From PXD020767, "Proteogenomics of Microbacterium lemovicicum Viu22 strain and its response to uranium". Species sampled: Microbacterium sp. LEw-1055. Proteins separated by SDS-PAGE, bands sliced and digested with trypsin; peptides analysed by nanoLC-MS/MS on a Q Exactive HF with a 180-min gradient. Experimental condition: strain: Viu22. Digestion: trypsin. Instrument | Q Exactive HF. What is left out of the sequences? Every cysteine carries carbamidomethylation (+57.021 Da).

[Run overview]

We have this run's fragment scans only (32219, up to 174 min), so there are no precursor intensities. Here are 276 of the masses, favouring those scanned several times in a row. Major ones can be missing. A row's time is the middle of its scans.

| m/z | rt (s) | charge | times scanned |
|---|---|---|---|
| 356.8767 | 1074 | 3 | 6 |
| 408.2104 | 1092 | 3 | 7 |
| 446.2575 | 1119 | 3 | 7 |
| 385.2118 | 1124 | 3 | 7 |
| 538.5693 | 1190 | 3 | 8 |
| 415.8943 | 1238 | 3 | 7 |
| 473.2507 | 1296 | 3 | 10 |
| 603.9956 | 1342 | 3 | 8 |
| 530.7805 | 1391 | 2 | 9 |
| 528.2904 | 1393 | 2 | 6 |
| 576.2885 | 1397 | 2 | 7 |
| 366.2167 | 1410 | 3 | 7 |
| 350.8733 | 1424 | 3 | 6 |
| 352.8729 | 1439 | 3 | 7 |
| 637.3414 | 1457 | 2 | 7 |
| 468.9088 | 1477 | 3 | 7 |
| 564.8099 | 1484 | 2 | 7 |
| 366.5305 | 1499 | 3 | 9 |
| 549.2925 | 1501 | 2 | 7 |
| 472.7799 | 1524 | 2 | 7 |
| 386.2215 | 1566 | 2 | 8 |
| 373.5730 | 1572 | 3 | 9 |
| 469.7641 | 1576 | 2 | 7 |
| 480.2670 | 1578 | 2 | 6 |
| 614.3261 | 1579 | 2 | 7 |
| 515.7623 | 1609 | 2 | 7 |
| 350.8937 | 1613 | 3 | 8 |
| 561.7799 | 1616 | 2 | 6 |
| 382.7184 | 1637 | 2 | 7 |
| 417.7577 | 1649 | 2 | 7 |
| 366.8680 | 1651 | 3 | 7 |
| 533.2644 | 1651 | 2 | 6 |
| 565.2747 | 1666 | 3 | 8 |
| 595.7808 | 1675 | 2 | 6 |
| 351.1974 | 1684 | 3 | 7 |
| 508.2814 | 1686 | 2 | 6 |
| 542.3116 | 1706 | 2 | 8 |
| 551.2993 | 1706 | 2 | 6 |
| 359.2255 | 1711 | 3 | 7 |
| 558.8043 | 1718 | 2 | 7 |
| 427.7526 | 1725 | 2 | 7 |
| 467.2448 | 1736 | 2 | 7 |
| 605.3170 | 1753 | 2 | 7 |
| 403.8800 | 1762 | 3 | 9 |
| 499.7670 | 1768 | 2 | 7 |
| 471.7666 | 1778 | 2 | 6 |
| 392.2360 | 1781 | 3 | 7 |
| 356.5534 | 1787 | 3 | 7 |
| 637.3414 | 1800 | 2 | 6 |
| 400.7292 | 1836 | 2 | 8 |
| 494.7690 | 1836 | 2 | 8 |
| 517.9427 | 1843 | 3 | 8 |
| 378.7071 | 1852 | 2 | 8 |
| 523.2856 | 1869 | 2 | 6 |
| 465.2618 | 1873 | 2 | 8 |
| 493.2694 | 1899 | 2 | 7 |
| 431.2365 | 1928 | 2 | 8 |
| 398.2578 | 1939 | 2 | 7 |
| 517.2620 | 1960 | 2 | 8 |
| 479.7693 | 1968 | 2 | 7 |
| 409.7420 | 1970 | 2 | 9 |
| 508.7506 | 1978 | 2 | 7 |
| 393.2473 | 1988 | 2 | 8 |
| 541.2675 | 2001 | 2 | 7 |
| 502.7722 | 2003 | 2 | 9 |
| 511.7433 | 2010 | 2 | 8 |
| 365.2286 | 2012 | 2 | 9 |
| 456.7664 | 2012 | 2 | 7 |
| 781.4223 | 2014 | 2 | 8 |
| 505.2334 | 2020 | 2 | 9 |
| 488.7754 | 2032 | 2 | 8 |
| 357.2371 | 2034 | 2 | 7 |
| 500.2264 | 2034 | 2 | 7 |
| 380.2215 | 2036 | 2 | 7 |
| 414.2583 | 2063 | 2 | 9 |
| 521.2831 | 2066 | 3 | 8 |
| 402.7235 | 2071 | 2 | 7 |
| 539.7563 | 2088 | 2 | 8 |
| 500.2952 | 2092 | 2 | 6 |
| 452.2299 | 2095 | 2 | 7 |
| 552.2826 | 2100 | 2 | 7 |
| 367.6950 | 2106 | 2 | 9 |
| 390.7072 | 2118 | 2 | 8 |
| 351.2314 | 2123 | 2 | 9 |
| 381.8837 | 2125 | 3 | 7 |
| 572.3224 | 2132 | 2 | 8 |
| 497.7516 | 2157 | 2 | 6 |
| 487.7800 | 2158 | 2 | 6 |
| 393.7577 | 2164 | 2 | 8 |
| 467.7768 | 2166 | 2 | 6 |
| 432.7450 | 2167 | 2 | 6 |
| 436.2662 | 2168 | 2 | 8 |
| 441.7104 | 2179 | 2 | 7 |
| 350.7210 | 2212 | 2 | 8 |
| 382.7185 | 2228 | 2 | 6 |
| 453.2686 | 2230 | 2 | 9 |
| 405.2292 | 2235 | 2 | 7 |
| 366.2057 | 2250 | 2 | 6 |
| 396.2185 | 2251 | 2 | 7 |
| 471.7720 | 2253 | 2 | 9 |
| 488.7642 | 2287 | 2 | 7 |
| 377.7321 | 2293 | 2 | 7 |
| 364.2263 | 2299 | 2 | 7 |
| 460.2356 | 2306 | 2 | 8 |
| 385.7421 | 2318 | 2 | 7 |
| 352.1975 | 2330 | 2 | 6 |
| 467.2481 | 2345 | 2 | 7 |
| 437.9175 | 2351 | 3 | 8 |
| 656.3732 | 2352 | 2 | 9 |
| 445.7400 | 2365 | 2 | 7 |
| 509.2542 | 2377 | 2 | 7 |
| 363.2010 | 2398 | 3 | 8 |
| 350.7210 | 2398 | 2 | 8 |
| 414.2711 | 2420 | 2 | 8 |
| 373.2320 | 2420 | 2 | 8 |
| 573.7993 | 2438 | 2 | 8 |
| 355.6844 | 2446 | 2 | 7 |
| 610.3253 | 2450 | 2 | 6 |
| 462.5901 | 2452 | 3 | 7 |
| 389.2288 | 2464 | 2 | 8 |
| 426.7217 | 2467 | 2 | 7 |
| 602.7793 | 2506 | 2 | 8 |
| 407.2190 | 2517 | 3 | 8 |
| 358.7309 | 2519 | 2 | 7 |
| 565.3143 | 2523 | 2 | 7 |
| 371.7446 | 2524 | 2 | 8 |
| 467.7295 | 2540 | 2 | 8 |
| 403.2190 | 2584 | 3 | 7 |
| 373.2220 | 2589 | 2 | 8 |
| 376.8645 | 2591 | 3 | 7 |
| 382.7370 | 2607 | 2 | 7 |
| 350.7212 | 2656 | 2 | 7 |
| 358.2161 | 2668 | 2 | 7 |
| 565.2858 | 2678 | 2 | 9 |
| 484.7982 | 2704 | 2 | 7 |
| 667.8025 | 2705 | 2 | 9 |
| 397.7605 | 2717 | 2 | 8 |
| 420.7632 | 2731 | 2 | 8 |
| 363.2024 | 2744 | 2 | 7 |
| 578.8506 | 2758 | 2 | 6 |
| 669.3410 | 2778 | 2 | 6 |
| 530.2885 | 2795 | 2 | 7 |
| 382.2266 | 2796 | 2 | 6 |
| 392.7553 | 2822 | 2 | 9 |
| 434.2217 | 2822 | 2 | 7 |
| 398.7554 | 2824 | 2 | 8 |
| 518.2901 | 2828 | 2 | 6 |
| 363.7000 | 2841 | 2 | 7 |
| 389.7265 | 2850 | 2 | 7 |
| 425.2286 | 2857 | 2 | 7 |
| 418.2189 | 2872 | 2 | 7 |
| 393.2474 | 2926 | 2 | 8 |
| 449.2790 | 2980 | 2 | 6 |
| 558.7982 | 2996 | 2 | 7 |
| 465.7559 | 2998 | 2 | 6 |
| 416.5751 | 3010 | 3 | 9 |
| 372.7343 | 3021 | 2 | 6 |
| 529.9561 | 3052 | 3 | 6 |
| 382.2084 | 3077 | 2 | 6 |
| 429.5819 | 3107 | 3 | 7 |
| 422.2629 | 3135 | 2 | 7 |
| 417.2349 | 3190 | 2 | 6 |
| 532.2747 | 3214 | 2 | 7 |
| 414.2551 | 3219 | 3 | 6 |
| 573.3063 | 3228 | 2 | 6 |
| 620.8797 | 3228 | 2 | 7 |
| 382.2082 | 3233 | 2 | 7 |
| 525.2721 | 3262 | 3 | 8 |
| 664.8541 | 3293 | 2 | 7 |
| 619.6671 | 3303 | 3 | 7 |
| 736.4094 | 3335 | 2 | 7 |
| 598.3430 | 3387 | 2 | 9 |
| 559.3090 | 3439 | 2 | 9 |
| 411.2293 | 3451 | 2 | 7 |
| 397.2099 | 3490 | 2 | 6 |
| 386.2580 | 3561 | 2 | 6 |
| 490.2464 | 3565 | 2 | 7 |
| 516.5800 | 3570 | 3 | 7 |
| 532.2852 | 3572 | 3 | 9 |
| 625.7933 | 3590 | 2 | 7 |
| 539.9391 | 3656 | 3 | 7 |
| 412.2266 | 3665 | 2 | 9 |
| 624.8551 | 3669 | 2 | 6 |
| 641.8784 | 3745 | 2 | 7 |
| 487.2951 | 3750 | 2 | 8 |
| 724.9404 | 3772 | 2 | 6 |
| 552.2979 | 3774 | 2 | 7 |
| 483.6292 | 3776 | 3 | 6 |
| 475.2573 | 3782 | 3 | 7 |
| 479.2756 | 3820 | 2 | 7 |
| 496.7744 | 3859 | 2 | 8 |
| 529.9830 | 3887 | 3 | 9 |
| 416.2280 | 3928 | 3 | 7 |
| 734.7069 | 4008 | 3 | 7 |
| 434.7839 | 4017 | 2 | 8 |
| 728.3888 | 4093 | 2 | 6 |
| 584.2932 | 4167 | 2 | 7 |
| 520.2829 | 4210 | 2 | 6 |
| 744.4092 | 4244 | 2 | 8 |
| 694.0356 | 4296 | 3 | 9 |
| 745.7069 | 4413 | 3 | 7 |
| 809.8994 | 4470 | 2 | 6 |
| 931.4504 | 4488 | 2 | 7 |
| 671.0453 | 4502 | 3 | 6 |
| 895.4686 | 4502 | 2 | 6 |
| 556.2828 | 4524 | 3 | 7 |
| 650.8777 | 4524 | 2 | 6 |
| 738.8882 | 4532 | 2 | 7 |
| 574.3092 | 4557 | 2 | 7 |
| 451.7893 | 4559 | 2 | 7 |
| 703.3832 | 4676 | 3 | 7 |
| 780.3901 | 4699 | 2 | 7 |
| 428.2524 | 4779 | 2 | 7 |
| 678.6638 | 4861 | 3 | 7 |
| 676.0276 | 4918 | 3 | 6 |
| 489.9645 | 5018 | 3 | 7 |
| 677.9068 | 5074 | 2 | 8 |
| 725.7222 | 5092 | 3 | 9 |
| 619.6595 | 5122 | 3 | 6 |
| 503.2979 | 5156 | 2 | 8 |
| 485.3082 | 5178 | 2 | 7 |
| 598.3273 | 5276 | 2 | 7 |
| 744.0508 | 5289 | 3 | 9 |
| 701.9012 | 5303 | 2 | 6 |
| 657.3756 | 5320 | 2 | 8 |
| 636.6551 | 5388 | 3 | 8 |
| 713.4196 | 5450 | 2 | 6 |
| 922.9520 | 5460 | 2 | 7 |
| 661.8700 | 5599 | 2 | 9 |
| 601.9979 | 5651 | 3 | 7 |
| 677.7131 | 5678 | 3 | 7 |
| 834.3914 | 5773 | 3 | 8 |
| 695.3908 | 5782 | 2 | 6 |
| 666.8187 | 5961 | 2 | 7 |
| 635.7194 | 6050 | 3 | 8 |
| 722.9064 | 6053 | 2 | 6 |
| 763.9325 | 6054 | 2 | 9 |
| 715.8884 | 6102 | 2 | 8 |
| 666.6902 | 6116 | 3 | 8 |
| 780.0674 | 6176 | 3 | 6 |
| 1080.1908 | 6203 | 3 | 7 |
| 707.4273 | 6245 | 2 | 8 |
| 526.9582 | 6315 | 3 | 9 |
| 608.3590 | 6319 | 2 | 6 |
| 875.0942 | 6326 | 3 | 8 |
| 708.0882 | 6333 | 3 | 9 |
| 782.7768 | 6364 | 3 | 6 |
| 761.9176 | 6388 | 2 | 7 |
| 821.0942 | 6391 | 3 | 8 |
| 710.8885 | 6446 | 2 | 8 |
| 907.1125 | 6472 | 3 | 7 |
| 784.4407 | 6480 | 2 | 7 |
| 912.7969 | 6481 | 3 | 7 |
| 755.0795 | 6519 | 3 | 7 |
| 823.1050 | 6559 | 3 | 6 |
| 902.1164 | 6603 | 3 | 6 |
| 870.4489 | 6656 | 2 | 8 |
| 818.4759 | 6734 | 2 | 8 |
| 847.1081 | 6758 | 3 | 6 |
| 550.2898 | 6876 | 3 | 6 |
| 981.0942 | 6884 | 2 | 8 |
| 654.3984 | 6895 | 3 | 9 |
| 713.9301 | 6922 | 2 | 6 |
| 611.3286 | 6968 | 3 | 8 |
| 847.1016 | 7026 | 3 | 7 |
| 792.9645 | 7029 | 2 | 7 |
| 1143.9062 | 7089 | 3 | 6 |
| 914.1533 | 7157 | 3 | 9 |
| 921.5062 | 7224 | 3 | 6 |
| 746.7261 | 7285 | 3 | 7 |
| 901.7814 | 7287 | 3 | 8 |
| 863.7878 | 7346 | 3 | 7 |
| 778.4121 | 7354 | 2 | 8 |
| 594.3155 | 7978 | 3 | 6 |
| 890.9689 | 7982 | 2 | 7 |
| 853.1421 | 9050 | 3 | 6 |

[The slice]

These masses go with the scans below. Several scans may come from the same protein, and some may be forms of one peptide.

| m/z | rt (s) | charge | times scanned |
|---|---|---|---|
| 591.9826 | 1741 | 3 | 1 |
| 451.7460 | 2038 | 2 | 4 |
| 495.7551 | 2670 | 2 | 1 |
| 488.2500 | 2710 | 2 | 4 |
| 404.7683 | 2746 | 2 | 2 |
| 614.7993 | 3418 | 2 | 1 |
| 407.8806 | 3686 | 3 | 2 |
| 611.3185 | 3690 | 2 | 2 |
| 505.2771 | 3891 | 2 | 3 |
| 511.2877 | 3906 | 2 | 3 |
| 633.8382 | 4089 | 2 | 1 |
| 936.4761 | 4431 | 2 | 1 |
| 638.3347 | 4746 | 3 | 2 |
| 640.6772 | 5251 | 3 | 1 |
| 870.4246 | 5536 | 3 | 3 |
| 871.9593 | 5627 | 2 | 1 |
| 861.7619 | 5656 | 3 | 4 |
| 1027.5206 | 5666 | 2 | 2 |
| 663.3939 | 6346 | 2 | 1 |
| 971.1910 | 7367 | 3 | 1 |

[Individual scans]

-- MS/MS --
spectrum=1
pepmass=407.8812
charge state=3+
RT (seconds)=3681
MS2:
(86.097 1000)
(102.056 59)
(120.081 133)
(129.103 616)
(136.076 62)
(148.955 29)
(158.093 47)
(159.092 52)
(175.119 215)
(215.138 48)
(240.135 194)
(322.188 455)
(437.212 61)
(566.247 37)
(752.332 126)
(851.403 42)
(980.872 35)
Marked peaks: 86.097 (Imm-L/I) | 102.056 (Imm-E) | 120.081 (Imm-F) | 158.093 (y1-17) | 159.092 (Imm-W) | 175.119 (y1) | 215.138 (a2) | 322.188 (y2) | 437.212 (y3) | 566.247 (y4) | 752.332 (y5) | 851.403 (y6)
Peptide call: LEKVWEDFR - 0.99

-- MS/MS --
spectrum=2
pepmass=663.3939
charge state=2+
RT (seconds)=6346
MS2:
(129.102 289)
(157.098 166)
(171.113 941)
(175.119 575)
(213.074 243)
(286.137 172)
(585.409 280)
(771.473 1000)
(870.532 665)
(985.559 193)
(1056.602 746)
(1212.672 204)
Marked peaks: 129.102 (GV-28 internal) | 157.098 (GV internal) | 171.113 (b2) | 175.119 (y1) | 286.137 (VAD internal) | 585.409 (y5) | 771.473 (y7) | 870.532 (y8) | 985.559 (y9) | 1056.602 (y10)
Peptide call: IGVADVGEALLLR - 0.99

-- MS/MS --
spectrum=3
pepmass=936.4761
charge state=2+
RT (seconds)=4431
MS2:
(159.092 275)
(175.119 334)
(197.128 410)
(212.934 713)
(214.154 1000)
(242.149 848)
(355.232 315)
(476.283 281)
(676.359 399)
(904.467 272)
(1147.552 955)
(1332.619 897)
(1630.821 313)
Marked peaks: 175.119 (y1) | 214.154 (a2) | 242.149 (b2) | 355.232 (b3) | 476.283 (y4) | 676.359 (y6) | 904.467 (y8) | 1147.552 (y11) | 1332.619 (y14)
Peptide call: QLLGGAGGAGGELDAETLSR - 0.90

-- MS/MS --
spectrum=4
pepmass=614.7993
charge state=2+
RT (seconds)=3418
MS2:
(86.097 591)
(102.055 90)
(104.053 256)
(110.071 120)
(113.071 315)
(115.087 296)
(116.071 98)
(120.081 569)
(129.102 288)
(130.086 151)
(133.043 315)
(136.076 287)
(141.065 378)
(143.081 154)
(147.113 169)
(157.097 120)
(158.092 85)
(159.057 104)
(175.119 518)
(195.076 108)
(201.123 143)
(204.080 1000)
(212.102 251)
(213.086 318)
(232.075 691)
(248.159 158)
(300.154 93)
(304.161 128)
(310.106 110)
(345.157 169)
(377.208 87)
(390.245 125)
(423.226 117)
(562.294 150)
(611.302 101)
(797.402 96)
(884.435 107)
Marked peaks: 86.097 (Imm-L/I) | 102.055 (Imm-E) | 120.081 (Imm-F) | 129.102 (y1-18) | 130.086 (y1-17) | 133.043 (a1) | 147.113 (y1) | 201.123 (LS internal) | 204.080 (a2) | 232.075 (b2) | 345.157 (b3) | 423.226 (y3) | 611.302 (y5) | 797.402 (y7) | 884.435 (y8)
Peptide call: CALSSVTSFEK - 0.99

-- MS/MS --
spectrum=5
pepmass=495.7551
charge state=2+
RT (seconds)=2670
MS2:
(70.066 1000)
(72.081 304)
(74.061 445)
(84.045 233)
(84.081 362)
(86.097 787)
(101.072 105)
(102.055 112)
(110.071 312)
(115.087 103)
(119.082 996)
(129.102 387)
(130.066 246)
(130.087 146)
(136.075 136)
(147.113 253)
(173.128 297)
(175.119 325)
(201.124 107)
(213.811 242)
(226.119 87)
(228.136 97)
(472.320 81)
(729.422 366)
Marked peaks: 74.061 (a1) | 84.045 (Imm-E-18) | 86.097 (Imm-L/I) | 102.055 (Imm-E) | 175.119 (y1) | 472.320 (y4) | 729.422 (y7)
Peptide call: TCGAEALLR - 0.90

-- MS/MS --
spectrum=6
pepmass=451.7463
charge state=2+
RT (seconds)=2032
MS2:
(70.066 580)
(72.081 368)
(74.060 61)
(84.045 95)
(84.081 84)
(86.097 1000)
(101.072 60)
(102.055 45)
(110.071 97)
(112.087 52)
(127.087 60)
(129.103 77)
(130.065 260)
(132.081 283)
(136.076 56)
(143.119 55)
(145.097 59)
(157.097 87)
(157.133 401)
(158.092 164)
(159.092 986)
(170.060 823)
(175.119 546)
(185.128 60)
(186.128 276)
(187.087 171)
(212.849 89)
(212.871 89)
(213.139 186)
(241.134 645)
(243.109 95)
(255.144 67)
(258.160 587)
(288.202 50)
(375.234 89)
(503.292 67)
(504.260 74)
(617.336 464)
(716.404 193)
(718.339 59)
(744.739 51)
Marked peaks: 72.081 (Imm-V) | 84.045 (Imm-Q-17) | 86.097 (Imm-L/I) | 101.072 (Imm-Q) | 112.087 (Imm-R-17) | 158.092 (y1-17) | 159.092 (Imm-W) | 175.119 (y1) | 243.109 (NQ internal) | 258.160 (a2) | 288.202 (y2) | 375.234 (y3) | 503.292 (y4) | 617.336 (y5) | 716.404 (y6)
Peptide call: WVNQSLR - 0.99

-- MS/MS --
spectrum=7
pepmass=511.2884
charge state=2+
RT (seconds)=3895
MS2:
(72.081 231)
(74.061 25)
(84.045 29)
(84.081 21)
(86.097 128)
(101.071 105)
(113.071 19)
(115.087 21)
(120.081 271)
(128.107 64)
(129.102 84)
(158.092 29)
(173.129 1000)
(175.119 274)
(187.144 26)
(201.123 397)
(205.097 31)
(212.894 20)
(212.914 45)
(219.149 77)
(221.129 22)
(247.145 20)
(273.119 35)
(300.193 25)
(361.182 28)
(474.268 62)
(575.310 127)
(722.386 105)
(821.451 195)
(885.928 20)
Marked peaks: 72.081 (Imm-V) | 74.061 (a1) | 86.097 (Imm-L/I) | 120.081 (Imm-F) | 158.092 (y1-17) | 173.129 (a2) | 175.119 (y1) | 201.123 (b2) | 219.149 (VF-28 internal) | 247.145 (VF internal) | 273.119 (y2-17) | 300.193 (b3) | 361.182 (y3) | 474.268 (y4) | 575.310 (y5) | 722.386 (y6) | 821.451 (y7)
Peptide call: TVVFTLADR - 0.99

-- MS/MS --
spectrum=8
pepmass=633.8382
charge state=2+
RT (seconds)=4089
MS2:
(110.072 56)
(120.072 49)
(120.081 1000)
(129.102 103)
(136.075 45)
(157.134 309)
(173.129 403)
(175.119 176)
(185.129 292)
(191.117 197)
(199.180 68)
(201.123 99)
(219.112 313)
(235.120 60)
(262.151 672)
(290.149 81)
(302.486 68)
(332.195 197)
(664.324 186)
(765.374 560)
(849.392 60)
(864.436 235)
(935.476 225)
Marked peaks: 120.081 (Imm-F) | 157.134 (a2) | 173.129 (VT-28 internal) | 175.119 (y1) | 185.129 (b2) | 191.117 (AF-28 internal) | 201.123 (VT internal) | 219.112 (AF internal) | 262.151 (y2) | 290.149 (AFA internal) | 332.195 (b3) | 664.324 (y6) | 765.374 (y7) | 864.436 (y8) | 935.476 (y9)
Peptide call: LAFAVTSVTDSR - 0.99

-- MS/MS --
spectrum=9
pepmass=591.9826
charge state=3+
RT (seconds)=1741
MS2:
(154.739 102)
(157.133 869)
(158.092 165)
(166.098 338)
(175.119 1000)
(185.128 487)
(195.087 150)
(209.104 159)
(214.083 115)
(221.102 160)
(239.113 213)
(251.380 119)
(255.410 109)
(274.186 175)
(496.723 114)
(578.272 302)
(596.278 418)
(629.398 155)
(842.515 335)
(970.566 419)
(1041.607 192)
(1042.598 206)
Marked peaks: 158.092 (y1-17) | 175.119 (y1) | 209.104 (HA internal) | 221.102 (b2-18) | 239.113 (b2) | 274.186 (y2) | 578.272 (b6-18) | 596.278 (b6) | 629.398 (y5) | 842.515 (y7) | 970.566 (y8) | 1041.607 (y9)
Peptide call: HTGTAQHAQNVEIIVR - 0.99

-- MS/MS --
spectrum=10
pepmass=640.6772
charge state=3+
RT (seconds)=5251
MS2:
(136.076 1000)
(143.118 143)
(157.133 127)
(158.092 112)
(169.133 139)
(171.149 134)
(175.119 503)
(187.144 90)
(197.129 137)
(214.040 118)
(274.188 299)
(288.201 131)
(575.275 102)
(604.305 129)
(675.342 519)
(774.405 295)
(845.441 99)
Marked peaks: 136.076 (Imm-Y) | 158.092 (y1-17) | 175.119 (y1) | 187.144 (a2) | 197.129 (b2-18) | 274.188 (y2) | 604.305 (y5) | 675.342 (y6) | 774.405 (y7) | 845.441 (y8)
Peptide call: ITALTNNIAYAVASNEVR - 0.90

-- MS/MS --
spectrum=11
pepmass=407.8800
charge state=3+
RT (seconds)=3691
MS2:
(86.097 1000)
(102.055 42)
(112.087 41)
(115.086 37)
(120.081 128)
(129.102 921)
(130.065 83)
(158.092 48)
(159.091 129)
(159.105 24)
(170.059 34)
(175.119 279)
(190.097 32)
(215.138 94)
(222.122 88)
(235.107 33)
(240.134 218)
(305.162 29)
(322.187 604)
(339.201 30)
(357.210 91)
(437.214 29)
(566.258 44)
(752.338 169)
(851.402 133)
Same precursor as scan 1 and at about the same time. Shared peaks include scan 1's y1, y2, y3, y4, y5 and y6.
Marked peaks: 86.097 (Imm-L/I) | 102.055 (Imm-E) | 112.087 (Imm-R-17) | 120.081 (Imm-F) | 158.092 (y1-17) | 159.091 (Imm-W) | 175.119 (y1) | 215.138 (a2) | 305.162 (y2-17) | 322.187 (y2) | 339.201 (EKV-18 internal) | 357.210 (EKV internal) | 437.214 (y3) | 566.258 (y4) | 752.338 (y5) | 851.402 (y6)
Peptide call: LEKVWEDFR - 0.99

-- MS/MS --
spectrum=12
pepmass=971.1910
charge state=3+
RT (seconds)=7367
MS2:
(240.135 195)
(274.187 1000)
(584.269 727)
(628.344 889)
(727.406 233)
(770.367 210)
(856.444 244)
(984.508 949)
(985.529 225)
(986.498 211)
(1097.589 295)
Marked peaks: 240.135 (PAA internal) | 274.187 (y2) | 584.269 (PAATQD internal) | 628.344 (y6) | 727.406 (y7) | 856.444 (y8) | 984.508 (y10) | 1097.589 (y11)
Peptide call: VVAASLSGFPAATQDVSLVLGAEVPAADVR selected as M+1 - 0.60 / other - 0.40

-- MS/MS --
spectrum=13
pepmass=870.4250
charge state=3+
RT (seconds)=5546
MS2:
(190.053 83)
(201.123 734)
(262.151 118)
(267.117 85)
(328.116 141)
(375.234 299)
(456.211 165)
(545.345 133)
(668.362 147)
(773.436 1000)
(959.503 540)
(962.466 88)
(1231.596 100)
Marked peaks: 201.123 (a2) | 262.151 (y2) | 328.116 (PDD internal) | 375.234 (y3) | 456.211 (PDDK internal) | 545.345 (y5) | 668.362 (PDDKIV internal) | 773.436 (y7) | 959.503 (y9) | 1231.596 (y12)
Peptide call: DLPDDKIVYMSTGSQGEPMAVLSR - 0.90

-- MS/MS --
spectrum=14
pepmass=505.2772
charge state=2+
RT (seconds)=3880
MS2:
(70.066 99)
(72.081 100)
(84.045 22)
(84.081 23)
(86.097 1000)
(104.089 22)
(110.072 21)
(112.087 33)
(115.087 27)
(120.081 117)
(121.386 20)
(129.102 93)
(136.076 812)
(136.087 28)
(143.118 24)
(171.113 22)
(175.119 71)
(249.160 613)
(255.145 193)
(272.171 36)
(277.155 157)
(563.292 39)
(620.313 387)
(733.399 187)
Marked peaks: 70.066 (Imm-P) | 86.097 (Imm-L/I) | 112.087 (Imm-R-17) | 120.081 (Imm-F) | 136.076 (Imm-Y) | 143.118 (IG-28 internal) | 171.113 (IG internal) | 175.119 (y1) | 249.160 (a2) | 255.145 (y2-17) | 272.171 (y2) | 277.155 (b2) | 563.292 (y5) | 620.313 (y6) | 733.399 (y7)
Peptide call: LYIGGSFPR - 0.99

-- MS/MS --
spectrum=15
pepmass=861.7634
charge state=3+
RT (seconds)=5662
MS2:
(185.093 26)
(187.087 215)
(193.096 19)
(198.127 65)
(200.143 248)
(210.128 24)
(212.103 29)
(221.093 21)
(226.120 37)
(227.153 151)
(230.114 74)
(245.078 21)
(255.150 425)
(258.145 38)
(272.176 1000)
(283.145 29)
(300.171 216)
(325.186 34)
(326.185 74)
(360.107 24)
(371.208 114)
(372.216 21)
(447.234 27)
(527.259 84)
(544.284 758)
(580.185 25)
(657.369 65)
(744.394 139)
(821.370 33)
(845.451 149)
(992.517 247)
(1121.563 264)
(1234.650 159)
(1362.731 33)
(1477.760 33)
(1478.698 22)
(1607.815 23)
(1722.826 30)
Marked peaks: 185.093 (PS internal) | 193.096 (GY-28 internal) | 212.103 (AAS-18 internal) | 221.093 (GY internal) | 230.114 (AAS internal) | 245.078 (DE internal) | 258.145 (SLG internal) | 272.176 (a2) | 300.171 (b2) | 360.107 (DED internal) | 371.208 (b3) | 447.234 (y4) | 527.259 (y5-17) | 544.284 (y5) | 657.369 (y6) | 744.394 (y7) | 845.451 (y8) | 992.517 (y9) | 1121.563 (y10) | 1234.650 (y11) | 1362.731 (y12) | 1477.760 (y13)
Peptide call: WIAASLGYDEDKIEFTSIPSANR - 0.99

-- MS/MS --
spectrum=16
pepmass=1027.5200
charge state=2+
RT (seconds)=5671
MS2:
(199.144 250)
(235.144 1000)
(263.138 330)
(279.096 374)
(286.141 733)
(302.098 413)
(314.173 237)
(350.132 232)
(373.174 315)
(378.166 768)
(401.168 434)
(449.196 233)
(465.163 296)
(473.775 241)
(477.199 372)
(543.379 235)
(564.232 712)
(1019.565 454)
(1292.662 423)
Marked peaks: 199.144 (VV internal) | 235.144 (a2) | 263.138 (b2) | 279.096 (YD internal) | 302.098 (DAD internal) | 350.132 (YDA internal) | 378.166 (b3) | 449.196 (b4) | 543.379 (y5) | 564.232 (b5) | 1019.565 (y9) | 1292.662 (y12)
Peptide call: VYDADVVGTDPTYDLAVIK - 0.90

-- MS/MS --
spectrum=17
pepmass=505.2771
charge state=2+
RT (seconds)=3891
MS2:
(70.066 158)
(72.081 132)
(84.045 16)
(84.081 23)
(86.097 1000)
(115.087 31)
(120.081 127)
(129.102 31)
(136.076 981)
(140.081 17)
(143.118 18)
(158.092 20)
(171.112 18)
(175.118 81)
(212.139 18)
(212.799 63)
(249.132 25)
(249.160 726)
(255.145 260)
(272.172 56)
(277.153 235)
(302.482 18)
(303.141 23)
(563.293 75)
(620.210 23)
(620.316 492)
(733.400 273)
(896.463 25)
The same precursor as scan 14 and at about the same time. The peaks in common include scan 14's b2, y1, y2, y5, y6 and y7.
Marked peaks: 70.066 (Imm-P) | 86.097 (Imm-L/I) | 120.081 (Imm-F) | 136.076 (Imm-Y) | 143.118 (IG-28 internal) | 158.092 (y1-17) | 171.112 (IG internal) | 175.118 (y1) | 249.160 (a2) | 255.145 (y2-17) | 272.172 (y2) | 277.153 (b2) | 563.293 (y5) | 620.316 (y6) | 733.400 (y7) | 896.463 (y8)
Peptide call: LYIGGSFPR - 0.99

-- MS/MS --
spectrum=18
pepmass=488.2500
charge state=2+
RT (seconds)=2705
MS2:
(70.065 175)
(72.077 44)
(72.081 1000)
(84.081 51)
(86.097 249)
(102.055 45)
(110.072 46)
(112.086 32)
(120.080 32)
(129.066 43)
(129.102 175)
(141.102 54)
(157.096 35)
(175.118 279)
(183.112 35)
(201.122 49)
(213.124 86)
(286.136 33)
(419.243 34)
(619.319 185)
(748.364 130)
Marked peaks: 72.081 (Imm-V) | 86.097 (Imm-L/I) | 102.055 (Imm-E) | 112.086 (Imm-R-17) | 129.066 (b2) | 129.102 (GV-28 internal) | 157.096 (GV internal) | 175.118 (y1) | 419.243 (y3) | 619.319 (y5) | 748.364 (y6)
Peptide call: AGVEAEMLR - 0.99

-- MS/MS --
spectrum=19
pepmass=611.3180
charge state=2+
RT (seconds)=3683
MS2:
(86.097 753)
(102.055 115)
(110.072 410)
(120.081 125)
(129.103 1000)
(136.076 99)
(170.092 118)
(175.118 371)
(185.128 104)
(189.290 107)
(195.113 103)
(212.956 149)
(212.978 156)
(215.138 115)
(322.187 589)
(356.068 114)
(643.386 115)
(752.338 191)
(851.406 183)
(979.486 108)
Same neutral mass as scan 1, at another charge and at about the same time. Recurring here: that scan's y1, y2, y5 and y6.
Marked peaks: 86.097 (Imm-L/I) | 102.055 (Imm-E) | 120.081 (Imm-F) | 175.118 (y1) | 215.138 (a2) | 322.187 (y2) | 752.338 (y5) | 851.406 (y6) | 979.486 (y7)
Peptide call: LEKVWEDFR - 0.99

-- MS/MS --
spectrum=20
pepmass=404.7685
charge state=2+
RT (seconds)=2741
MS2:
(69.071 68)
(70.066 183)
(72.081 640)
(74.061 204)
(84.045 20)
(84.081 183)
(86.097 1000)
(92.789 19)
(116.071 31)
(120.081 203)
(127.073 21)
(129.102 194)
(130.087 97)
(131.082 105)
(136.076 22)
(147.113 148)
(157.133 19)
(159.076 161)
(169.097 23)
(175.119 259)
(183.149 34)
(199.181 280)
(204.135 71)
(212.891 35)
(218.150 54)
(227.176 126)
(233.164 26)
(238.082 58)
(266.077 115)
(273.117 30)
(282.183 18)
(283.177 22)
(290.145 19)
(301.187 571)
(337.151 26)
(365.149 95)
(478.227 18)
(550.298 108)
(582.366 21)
Marked peaks: 70.066 (Imm-P) | 84.081 (Imm-K-17) | 86.097 (Imm-L/I) | 129.102 (y1-18) | 130.087 (y1-17) | 147.113 (y1) | 169.097 (AP internal) | 199.181 (a2) | 204.135 (y2) | 227.176 (b2) | 282.183 (LAP internal) | 283.177 (y3-18) | 301.187 (y3) | 582.366 (y6)
Peptide call: ILAPIPGK - 0.95

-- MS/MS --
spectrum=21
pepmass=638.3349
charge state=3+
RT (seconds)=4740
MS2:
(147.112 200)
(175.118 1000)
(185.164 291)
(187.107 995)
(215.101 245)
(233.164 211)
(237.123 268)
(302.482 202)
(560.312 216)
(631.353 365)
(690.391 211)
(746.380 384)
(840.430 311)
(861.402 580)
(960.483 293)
Marked peaks: 175.118 (y1) | 187.107 (VD-28 internal) | 215.101 (VD internal) | 233.164 (a2) | 560.312 (y5) | 631.353 (y6) | 746.380 (y7) | 840.430 (b7) | 861.402 (y8) | 960.483 (y9)
Peptide call: FLLHNNTIVDDAANSLR - 0.90

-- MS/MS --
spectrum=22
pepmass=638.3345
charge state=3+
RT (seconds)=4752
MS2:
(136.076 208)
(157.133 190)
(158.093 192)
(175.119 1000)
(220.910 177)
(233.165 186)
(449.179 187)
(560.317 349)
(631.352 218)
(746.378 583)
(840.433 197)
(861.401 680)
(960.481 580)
Same precursor as scan 21 and at about the same time. The peaks in common include that scan's b7, y1, y5, y6, y7, y8 and y9.
Marked peaks: 158.093 (y1-17) | 175.119 (y1) | 233.165 (a2) | 560.317 (y5) | 631.352 (y6) | 746.378 (y7) | 840.433 (b7) | 861.401 (y8) | 960.481 (y9)
Peptide call: FLLHNNTIVDDAANSLR - 0.90

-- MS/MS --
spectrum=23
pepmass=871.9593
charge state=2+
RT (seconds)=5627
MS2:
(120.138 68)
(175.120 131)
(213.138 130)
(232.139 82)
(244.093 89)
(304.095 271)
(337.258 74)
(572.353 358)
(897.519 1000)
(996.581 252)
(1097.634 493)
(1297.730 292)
Marked peaks: 175.120 (y1) | 232.139 (y2) | 244.093 (GDA internal) | 304.095 (b3) | 572.353 (y5) | 897.519 (y8) | 996.581 (y9) | 1097.634 (y10) | 1297.730 (y12)
Peptide call: MGDAASLTVPLDVQIGR - 0.99

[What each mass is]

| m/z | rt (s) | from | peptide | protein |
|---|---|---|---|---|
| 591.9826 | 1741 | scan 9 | HTGTAQHAQNVEIIVR | - |
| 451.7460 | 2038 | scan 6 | WVNQSLR | rnj |
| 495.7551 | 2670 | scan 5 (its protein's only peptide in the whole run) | TCGAEALLR | rbpA (rests on one peptide) |
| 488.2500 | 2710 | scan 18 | AGVEAEMLR | - |
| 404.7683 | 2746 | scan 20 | ILAPIPGK | DNA translocase FtsK (A0A4Y3QI68) |
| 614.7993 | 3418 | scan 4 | CALSSVTSFEK | - |
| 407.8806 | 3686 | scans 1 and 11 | LEKVWEDFR | - |
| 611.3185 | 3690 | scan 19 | LEKVWEDFR | - |
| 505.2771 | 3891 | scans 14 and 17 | LYIGGSFPR | - |
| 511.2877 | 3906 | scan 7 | TVVFTLADR | - |
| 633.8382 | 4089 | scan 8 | LAFAVTSVTDSR | DNA translocase FtsK (A0A4Y3QI68) |
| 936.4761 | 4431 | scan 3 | QLLGGAGGAGGELDAETLSR | - |
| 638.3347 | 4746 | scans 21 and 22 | FLLHNNTIVDDAANSLR | - |
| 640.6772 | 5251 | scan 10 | ITALTNNIAYAVASNEVR | DNA translocase FtsK (A0A4Y3QI68) |
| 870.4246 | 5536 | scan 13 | DLPDDKIVYMSTGSQGEPMAVLSR | rnj |
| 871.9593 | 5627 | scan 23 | MGDAASLTVPLDVQIGR | - |
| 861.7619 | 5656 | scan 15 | WIAASLGYDEDKIEFTSIPSANR | - |
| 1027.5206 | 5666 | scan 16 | VYDADVVGTDPTYDLAVIK | - |
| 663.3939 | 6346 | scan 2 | IGVADVGEALLLR | - |
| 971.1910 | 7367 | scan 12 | VVAASLSGFPAATQDVSLVLGAEVPAADVR selected as M+1 (uncertain) | - |

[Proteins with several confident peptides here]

- Scans 6 and 13: 2 peptides of Ribonuclease J (rnj, A0A2T7WX70, Microbacterium testaceum). These scans cover residues 294-317 and 540-546 of its 558 residues.
- Scans 8, 10 and 20: 3 peptides of DNA translocase FtsK (MTE01_06120, A0A4Y3QI68, Microbacterium testaceum). These scans cover residues 445-470 and 702-713 of its 909 residues.